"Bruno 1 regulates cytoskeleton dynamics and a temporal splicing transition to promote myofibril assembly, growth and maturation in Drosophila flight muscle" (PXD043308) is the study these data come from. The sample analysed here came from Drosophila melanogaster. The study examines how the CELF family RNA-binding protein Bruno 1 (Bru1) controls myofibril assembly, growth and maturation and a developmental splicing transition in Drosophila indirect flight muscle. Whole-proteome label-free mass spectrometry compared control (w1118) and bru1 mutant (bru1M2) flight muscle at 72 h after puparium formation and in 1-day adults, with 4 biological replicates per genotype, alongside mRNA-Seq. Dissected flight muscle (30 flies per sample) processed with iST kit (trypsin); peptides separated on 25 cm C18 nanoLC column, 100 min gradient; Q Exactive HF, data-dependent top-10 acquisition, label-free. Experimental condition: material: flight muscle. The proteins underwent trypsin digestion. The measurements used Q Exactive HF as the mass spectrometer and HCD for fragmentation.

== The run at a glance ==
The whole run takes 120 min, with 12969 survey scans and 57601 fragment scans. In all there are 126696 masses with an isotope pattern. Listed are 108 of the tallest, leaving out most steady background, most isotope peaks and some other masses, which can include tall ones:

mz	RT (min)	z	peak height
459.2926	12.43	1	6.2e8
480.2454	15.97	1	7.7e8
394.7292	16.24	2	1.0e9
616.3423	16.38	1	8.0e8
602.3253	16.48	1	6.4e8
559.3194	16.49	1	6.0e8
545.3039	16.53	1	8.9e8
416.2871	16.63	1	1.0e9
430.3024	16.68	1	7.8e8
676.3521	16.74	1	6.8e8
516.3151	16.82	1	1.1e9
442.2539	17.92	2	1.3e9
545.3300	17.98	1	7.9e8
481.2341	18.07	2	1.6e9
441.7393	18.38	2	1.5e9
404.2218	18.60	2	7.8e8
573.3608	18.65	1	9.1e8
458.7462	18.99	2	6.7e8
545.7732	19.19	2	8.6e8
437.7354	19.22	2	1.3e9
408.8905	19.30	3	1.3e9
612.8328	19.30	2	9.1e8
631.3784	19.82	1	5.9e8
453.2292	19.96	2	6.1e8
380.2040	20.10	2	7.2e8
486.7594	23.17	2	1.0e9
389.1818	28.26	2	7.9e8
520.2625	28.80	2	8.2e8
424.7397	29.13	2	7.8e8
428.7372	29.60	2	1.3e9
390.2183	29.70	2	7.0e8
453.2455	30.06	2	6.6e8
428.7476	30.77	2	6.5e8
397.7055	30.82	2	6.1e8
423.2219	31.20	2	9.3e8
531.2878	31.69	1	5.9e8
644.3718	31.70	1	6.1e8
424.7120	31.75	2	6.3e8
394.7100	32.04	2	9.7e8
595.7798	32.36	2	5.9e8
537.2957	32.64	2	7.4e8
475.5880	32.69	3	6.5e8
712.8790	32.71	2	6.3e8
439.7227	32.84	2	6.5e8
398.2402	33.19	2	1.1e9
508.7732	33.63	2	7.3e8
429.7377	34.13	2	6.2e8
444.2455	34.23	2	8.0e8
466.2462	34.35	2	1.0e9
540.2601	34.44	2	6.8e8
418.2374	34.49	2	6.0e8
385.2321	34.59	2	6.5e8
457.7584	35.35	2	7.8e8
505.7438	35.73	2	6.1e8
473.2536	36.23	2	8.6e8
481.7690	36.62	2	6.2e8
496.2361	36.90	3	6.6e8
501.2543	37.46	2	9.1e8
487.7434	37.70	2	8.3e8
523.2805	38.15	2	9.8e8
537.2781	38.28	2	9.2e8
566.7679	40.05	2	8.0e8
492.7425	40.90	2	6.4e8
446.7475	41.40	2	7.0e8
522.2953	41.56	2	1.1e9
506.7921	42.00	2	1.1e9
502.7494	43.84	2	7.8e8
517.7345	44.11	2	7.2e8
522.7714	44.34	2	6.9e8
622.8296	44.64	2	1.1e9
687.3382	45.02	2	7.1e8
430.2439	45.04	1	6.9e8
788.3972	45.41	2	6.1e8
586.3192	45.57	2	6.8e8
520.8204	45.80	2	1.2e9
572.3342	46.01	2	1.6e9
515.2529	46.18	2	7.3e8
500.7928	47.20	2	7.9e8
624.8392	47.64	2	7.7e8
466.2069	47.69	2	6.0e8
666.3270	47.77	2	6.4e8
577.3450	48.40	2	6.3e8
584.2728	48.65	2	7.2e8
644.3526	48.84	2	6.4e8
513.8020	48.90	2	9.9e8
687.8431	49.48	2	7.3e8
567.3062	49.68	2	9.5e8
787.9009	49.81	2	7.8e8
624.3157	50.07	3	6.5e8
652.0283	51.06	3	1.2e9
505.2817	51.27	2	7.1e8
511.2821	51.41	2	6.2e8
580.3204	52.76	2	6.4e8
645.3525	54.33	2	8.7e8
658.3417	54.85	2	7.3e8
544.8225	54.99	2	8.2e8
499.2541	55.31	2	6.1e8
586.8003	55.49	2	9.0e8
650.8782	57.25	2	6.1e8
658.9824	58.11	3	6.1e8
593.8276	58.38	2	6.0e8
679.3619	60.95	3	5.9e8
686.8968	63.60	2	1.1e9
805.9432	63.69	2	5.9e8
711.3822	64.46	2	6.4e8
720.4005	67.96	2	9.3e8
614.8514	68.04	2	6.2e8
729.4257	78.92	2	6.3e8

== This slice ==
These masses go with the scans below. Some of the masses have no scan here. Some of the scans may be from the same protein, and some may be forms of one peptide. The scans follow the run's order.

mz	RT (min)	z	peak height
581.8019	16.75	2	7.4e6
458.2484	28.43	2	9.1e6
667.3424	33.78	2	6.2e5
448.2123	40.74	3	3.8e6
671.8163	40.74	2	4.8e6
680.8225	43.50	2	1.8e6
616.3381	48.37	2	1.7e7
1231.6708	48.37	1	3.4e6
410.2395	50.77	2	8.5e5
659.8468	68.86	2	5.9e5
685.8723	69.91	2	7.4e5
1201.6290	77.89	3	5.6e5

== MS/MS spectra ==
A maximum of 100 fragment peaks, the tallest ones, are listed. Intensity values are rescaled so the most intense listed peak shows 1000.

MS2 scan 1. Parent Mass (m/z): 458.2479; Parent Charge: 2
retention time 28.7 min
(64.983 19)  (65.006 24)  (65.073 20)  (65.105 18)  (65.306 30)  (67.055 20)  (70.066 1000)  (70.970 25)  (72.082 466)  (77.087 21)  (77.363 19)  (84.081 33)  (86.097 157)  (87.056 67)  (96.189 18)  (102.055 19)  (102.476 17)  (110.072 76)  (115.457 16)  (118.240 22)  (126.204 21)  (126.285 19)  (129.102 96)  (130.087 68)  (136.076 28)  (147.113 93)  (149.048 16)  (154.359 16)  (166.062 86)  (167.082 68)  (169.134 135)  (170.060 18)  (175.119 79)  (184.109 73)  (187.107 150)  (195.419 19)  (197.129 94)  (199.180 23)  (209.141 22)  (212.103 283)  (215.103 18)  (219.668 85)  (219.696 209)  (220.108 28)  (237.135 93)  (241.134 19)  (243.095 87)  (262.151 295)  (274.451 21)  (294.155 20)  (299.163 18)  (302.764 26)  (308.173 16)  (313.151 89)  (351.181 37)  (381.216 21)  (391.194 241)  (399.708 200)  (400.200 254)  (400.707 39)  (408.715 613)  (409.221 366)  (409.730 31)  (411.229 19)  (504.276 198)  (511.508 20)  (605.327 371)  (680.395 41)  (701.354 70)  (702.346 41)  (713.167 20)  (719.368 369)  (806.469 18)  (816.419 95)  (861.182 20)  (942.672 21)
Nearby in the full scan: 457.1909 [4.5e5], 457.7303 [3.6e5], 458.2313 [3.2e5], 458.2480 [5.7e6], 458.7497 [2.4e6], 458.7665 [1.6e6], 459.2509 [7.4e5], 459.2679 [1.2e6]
Fragment assignments:
- 175.119: y1 +R
- 262.151: y2 +S
- 391.194: y3 +E
- 504.276: y4 +L
- 605.327: y5 +T
- 719.368: y6 +N
- 816.419: y7 +P
- 408.715: y7++
- 197.129: b2 +VP
- 701.354: y6-H2O
- 702.346: y6-NH3
- 351.181: y6-H2O++
- 399.708: y7-H2O++
- 400.200: y7-NH3++
- 169.134: a2
- 184.109: internal PN-CO
- 212.103: internal PN
- 313.151: internal PNT
- 70.066: imm(P)
- 72.082: imm(V)
- 86.097: imm(L/I)
- 87.056: imm(N)
- 102.055: imm(E)
Call: VPNTLESR (near certain, 99%)
Protein: V-type proton ATPase subunit E (Vha26, P54611)

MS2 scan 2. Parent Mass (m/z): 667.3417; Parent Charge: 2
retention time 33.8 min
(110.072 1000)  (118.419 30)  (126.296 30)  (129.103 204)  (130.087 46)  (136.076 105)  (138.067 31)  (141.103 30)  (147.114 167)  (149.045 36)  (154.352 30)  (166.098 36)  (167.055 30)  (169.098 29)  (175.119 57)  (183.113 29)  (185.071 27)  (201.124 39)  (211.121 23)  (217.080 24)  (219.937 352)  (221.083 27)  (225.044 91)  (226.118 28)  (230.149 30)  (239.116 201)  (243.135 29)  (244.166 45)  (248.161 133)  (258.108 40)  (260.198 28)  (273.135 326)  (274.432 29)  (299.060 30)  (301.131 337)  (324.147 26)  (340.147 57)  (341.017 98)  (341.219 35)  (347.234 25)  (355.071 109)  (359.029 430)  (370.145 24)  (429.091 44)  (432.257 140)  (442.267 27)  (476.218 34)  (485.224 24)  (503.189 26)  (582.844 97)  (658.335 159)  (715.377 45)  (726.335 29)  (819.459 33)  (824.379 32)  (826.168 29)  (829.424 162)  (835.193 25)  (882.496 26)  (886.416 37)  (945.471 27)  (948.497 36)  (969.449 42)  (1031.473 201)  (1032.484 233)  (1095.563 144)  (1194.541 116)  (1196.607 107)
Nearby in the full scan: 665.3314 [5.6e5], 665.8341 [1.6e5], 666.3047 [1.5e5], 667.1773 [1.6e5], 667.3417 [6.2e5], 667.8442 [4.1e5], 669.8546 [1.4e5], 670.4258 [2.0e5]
Fragment assignments:
- 147.114: y1 +K
- 248.161: y2 +T
- 347.234: y3 +V
- 819.459: y9
- 948.497: y10 +E
- 1095.563: y11 +F
- 1196.607: y12 +T
- 239.116: b2 +HT
- 886.416: b9
- 129.103: y1-H2O
- 130.087: y1-NH3
- 230.149: y2-H2O
- 726.335: b7-H2O
- 969.449: b10-H2O
- 485.224: b10-H2O++
- 211.121: a2
- 658.335: p-H2O++
- 110.072: imm(H)
Call: HTFETGAAATVTK (near certain, 99%)
Protein: Uncharacterized protein, isoform T (CG3950, M9PDW8)

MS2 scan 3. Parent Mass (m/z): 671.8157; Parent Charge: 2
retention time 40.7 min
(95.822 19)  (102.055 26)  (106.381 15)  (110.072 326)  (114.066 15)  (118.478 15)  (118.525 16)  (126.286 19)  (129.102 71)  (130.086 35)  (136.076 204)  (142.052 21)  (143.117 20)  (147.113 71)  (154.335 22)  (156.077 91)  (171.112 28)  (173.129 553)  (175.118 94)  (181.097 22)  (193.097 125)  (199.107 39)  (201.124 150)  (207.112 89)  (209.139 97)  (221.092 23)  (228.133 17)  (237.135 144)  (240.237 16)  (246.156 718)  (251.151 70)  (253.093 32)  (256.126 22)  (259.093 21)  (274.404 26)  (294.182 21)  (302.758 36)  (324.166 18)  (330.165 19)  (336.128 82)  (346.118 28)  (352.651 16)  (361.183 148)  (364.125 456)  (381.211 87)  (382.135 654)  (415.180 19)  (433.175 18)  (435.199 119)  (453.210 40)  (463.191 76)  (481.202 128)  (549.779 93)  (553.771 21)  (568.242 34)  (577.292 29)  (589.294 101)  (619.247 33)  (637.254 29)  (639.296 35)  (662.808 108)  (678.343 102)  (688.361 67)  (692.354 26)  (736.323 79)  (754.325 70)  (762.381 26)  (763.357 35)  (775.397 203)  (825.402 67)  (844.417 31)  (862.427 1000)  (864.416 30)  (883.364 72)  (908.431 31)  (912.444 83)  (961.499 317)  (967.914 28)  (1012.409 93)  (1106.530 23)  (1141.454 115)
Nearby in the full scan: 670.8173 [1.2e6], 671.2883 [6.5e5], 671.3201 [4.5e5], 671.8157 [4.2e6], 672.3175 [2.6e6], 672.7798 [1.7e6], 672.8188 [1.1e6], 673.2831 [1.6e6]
Fragment assignments:
- 175.118: y1 +R
- 246.156: y2 +A
- 361.183: y3 +D
- 589.294: y5 +LD
- 688.361: y6 +V
- 775.397: y7 +S
- 862.427: y8 +S
- 961.499: y9 +V
- 549.779: y10++ +H
- 382.135: b3 +EDH
- 481.202: b4 +V
- 568.242: b5 +S
- 844.417: y8-H2O
- 364.125: b3-H2O
- 463.191: b4-H2O
- 637.254: b6-H2O
- 736.323: b7-H2O
- 102.055: a1
- 453.210: a4
- 662.808: p-H2O++
- 209.139: internal HV-CO
- 237.135: internal HV
- 253.093: internal DH
- 324.166: internal HVS
- 415.180: internal LDDA
- 110.072: imm(H)
Call: EDHVSSVLDDAR (near certain, 99%)
Protein: V-type proton ATPase subunit E (Vha26, P54611)

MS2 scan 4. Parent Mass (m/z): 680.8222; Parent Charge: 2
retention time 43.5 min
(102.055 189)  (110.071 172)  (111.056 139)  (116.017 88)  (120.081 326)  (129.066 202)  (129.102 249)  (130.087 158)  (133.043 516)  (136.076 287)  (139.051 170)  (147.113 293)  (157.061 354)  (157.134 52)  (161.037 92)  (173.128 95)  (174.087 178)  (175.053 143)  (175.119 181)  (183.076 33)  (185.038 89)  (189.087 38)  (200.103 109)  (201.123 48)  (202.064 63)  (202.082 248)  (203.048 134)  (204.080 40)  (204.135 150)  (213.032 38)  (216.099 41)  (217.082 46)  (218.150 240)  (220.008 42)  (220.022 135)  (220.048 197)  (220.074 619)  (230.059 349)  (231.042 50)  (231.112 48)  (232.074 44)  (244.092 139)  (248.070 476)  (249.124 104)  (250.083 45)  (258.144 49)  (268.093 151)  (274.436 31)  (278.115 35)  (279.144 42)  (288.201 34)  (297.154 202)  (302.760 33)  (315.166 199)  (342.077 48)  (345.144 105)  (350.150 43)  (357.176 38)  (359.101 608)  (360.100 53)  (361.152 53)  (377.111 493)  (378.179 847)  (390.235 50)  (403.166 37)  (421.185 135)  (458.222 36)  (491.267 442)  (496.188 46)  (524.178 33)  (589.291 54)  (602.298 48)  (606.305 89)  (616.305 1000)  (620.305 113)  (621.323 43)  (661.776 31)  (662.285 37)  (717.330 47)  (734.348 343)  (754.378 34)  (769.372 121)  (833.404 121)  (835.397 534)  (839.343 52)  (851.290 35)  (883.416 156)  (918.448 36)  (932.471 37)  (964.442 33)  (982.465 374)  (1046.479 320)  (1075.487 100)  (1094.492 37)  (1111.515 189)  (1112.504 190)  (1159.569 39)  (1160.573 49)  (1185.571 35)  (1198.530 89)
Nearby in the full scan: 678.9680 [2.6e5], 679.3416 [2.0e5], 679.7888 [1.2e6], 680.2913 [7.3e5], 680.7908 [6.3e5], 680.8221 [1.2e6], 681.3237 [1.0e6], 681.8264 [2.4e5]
Fragment assignments:
- 147.113: y1 +K
- 204.135: y2 +G
- 390.235: y4 +SV
- 606.305: y6 +DT
- 769.372: y7 +Y
- 883.416: y8 +N
- 1046.479: y9 +Y
- 1159.569: y10 +I
- 202.082: b2 +NS
- 315.166: b3 +I
- 129.102: y1-H2O
- 130.087: y1-NH3
- 297.154: b3-H2O
- 174.087: a2
- 136.076: imm(Y)
- 1160.573: y10 iso1
Call: NSIYNYDTSVGK (near certain, 99%)
Protein: MIP06114p (CG8834-RA, C1C3H7)
Likely also present: C(+57.02)SEFTNEIC(+57.02)AK [z=2] - y2 218.150, b2 248.070, b3 377.111, y3 378.179, y4 491.267, b4 524.178, y5 620.305, y6 734.348, y7 835.397, y8 982.465, y9 1111.515

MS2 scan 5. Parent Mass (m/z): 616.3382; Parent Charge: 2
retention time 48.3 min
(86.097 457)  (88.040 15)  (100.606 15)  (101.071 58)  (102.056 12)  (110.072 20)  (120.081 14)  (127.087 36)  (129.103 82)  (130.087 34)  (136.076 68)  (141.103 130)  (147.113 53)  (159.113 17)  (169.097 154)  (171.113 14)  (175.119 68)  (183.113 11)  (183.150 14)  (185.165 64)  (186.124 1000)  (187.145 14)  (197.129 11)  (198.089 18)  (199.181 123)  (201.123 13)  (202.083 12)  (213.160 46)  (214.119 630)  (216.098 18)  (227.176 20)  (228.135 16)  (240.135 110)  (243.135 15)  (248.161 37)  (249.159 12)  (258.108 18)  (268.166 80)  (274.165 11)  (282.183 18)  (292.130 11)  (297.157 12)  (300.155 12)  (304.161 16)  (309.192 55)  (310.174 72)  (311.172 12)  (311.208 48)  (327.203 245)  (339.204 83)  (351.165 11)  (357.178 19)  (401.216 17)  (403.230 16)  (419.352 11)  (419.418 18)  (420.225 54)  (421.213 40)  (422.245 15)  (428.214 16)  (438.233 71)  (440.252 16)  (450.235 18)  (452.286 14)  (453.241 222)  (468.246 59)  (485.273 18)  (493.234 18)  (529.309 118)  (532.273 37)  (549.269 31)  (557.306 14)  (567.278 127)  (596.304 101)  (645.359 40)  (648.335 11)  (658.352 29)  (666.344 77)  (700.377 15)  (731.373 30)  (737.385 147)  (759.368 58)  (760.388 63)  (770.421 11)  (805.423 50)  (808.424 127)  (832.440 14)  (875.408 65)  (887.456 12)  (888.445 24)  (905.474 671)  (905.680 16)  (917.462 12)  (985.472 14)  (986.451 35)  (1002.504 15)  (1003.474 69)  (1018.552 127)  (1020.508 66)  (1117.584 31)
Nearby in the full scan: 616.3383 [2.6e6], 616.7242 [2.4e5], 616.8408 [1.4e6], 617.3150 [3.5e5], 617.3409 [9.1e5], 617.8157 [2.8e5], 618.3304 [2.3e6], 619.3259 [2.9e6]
Fragment assignments:
- 147.113: y1 +K
- 310.174: y2 +Y
- 438.233: y3 +Q
- 567.278: y4 +E
- 666.344: y5 +V
- 737.385: y6 +A
- 808.424: y7 +A
- 905.474: y8 +P
- 453.241: y8++
- 1018.552: y9 +L
- 214.119: b2 +NV
- 327.203: b3 +L
- 129.103: y1-H2O
- 130.087: y1-NH3
- 420.225: y3-H2O
- 421.213: y3-NH3
- 549.269: y4-H2O
- 648.335: y5-H2O
- 887.456: y8-H2O
- 888.445: y8-NH3
- 309.192: b3-H2O
- 186.124: a2
- 141.103: internal PA-CO
- 169.097: internal PA
- 171.113: internal AV
- 185.165: internal VL-CO
- 213.160: internal VL
- 240.135: internal PAA
- 258.108: internal EQ
- 282.183: internal LPA
- 292.130: internal QY
- 300.155: internal AVE
- 339.204: internal PAAV
- 357.178: internal VEQ
- 428.214: internal AVEQ
- 468.246: internal PAAVE
- 596.304: internal PAAVEQ
- 86.097: imm(L/I)
- 101.071: imm(Q)
- 102.056: imm(E)
- 136.076: imm(Y)
Call: NVLPAAVEQYK (near certain, 99%)
Protein: V-type proton ATPase subunit E (Vha26, P54611)
Likely also present: LLQDDLEVER [z=2] - y1 175.119, b2 227.176, y2 304.161, y3 403.230, y4 532.273, y5 645.359, y6 760.388, y7 875.408, y8 1003.474

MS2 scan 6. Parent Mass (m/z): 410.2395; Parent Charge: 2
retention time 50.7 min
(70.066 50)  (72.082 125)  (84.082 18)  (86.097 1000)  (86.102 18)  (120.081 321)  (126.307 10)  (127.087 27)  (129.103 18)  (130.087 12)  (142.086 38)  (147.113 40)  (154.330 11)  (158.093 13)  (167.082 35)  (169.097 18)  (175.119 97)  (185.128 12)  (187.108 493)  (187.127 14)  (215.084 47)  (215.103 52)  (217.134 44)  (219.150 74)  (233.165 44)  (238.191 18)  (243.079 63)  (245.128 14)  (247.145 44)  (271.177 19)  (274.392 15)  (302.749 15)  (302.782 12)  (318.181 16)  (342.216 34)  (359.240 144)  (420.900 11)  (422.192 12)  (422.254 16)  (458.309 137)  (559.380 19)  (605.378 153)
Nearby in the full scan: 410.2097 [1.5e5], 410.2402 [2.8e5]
Fragment assignments:
- 175.119: y1 +R
- 359.240: y3 +AL
- 458.309: y4 +V
- 605.378: y5 +F
- 215.103: b2 +DV
- 158.093: y1-NH3
- 271.177: y2-NH3
- 342.216: y3-NH3
- 187.108: a2
- 185.128: internal AL
- 219.150: internal VF-CO
- 247.145: internal VF
- 318.181: internal FVA
- 72.082: imm(V)
- 86.097: imm(L/I)
- 120.081: imm(F)
Call: DVFVALR (very likely, 95%)
Protein: MIP06114p (CG8834-RA, C1C3H7)

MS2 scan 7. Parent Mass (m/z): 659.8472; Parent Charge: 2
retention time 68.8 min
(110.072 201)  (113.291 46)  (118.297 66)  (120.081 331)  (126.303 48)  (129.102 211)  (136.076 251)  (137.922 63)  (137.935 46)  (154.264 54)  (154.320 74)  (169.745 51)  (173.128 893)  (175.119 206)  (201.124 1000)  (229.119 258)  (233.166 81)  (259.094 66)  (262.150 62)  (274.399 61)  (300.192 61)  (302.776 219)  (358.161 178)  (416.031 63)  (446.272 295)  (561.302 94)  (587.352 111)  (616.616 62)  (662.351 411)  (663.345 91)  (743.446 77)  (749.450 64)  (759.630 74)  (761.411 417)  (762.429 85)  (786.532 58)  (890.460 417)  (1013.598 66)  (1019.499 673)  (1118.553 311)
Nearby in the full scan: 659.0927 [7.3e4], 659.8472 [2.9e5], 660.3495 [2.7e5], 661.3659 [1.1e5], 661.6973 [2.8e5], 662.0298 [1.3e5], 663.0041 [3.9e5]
Fragment assignments:
- 175.119: y1 +R
- 262.150: y2 +S
- 446.272: y4 +AL
- 561.302: y5 +D
- 662.351: y6 +T
- 761.411: y7 +V
- 890.460: y8 +E
- 1019.499: y9 +E
- 201.124: b2 +SL
- 300.192: b3 +V
- 173.128: a2
- 229.119: internal VE
- 259.094: internal EE
- 358.161: internal VEE
Call: SLVEEVTDALSR (near certain, 99%)
Protein: Uncharacterized protein, isoform T (CG3950, M9PDW8)

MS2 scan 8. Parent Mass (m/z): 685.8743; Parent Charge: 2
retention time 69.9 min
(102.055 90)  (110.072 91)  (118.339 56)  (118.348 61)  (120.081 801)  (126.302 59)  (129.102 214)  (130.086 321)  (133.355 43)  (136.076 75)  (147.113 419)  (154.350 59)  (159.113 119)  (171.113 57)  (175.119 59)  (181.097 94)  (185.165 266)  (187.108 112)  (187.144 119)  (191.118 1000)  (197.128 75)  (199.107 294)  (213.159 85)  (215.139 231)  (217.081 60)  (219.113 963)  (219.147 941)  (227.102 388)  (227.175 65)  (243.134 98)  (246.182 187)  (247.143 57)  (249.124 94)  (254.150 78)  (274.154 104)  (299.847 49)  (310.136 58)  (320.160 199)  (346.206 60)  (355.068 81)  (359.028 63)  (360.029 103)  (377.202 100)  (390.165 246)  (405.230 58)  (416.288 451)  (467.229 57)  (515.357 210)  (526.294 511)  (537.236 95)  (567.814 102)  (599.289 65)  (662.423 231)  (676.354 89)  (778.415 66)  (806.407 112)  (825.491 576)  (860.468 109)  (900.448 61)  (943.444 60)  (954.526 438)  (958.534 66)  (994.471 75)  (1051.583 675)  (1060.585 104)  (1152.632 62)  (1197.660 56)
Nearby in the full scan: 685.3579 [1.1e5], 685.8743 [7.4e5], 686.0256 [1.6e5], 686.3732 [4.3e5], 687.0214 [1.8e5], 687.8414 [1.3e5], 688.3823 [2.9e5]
Fragment assignments:
- 147.113: y1 +K
- 246.182: y2 +V
- 416.288: y4 +GL
- 515.357: y5 +V
- 662.423: y6 +F
- 825.491: y7 +Y
- 954.526: y8 +E
- 1051.583: y9 +P
- 526.294: y9++
- 1152.632: y10 +T
- 219.113: b2 +AF
- 320.160: b3 +T
- 129.102: y1-H2O
- 130.086: y1-NH3
- 567.814: y10-H2O++
- 994.471: b9-H2O
- 191.118: a2
- 171.113: internal GL
- 181.097: internal TP-H2O
- 185.165: internal LV-CO
- 199.107: internal TP
- 213.159: internal LV
- 227.102: internal PE
- 247.143: internal FV
- 249.124: internal FT
- 390.165: internal PEY
- 467.229: internal YFVG
- 537.236: internal PEYF
- 102.055: imm(E)
- 120.081: imm(F)
- 136.076: imm(Y)
Call: AFTPEYFVGLVK (near certain, 99%)
Protein: MIP06114p (CG8834-RA, C1C3H7)
Likely also present: GTLEVDELHSLALALDTEK [z=3] - y3 377.202, y6 676.354, y8 860.468, y10 1060.585

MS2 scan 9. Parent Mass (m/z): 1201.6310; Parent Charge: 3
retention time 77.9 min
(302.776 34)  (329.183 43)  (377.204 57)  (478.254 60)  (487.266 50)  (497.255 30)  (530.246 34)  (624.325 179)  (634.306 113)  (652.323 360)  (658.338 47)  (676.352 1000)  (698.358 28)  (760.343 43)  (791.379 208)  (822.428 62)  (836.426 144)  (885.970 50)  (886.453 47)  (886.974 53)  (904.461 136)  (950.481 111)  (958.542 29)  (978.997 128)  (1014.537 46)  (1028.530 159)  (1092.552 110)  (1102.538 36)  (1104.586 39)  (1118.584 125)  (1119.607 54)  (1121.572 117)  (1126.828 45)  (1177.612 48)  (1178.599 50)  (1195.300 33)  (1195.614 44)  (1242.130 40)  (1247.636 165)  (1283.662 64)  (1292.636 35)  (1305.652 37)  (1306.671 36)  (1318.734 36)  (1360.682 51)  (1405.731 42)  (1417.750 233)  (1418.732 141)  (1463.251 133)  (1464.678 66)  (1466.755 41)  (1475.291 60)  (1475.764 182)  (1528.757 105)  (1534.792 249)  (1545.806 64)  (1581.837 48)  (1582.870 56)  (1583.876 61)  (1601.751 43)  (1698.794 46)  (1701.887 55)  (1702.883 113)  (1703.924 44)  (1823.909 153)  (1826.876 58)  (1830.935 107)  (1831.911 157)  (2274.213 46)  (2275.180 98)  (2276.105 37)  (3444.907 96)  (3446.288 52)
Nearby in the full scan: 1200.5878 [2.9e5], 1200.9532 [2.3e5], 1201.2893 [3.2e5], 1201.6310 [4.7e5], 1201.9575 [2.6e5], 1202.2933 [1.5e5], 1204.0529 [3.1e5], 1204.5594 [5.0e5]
Fragment assignments:
- 377.204: y3 +TEK
- 478.254: y4 +T
- 676.352: y6 +PT
- 791.379: y7 +D
- 904.461: y8 +L
- 1118.584: y10 +TL
- 1247.636: y11 +E
- 624.325: y11++
- 1417.750: y13 +GI
- 1545.806: y14 +Q
- 1701.887: y16 +GV
- 1830.935: y17 +E
- 1475.291: y27++
- 329.183: b4
- 652.323: b6 +WH
- 1104.586: b10
- 1318.734: b12 +TL
- 1534.792: b14 +TD
- 836.426: b15++ +H
- 885.970: b16++ +V
- 950.481: b17++ +E
- 978.997: b18++ +G
- 1028.530: b19++ +V
- 1092.552: b20++ +Q
- 1177.612: b22++ +GI
- 1242.130: b23++ +E
- 1292.636: b24++ +T
- 1405.731: b26++ +LL
- 1463.251: b27++ +D
- 658.338: y6-H2O
- 886.453: y8-H2O
- 1528.757: y14-NH3
- 1466.755: y27-NH3++
- 497.255: b5-H2O
- 634.306: b6-H2O
- 1283.662: b24-H2O++
- 1195.300: p-NH3+++
- 530.246: internal PTTTE
- 1702.883: y16 iso1
Call: ATVGWHPEILTLTDHVEGVQGIETLLDPTTTEK selected as M+2 (near certain, 99%)
Protein: MIP06114p (CG8834-RA, C1C3H7)

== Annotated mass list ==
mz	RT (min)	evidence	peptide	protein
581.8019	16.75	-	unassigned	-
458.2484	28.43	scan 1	VPNTLESR	Vha26
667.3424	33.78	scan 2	HTFETGAAATVTK	Uncharacterized protein, isoform T (M9PDW8)
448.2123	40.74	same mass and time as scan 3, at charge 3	EDHVSSVLDDAR	Vha26
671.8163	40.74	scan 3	EDHVSSVLDDAR	Vha26
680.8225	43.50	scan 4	NSIYNYDTSVGK	MIP06114p (C1C3H7)
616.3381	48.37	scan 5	NVLPAAVEQYK	Vha26
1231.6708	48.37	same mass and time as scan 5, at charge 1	NVLPAAVEQYK	Vha26
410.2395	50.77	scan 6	DVFVALR	MIP06114p (C1C3H7)
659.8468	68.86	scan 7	SLVEEVTDALSR	Uncharacterized protein, isoform T (M9PDW8)
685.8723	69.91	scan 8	AFTPEYFVGLVK	MIP06114p (C1C3H7)
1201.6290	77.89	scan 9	ATVGWHPEILTLTDHVEGVQGIETLLDPTTTEK selected as M+2	MIP06114p (C1C3H7)

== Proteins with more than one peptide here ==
- Scans 1, 3 and 5: 3 peptides of V-type proton ATPase subunit E (Vha26, P54611). These scans cover residues 88-99, 146-156 and 192-199 of its 226 residues.
- Scans 2 and 7: 2 peptides of Uncharacterized protein, isoform T (CG3950, M9PDW8). These scans cover residues 3411-3422 and 3737-3749 of its 5182 residues.
- Scans 4, 6, 8 and 9: 4 peptides of MIP06114p (CG8834-RA, C1C3H7). These scans cover residues 38-49, 161-193, 274-285 and 542-548 of its 552 residues.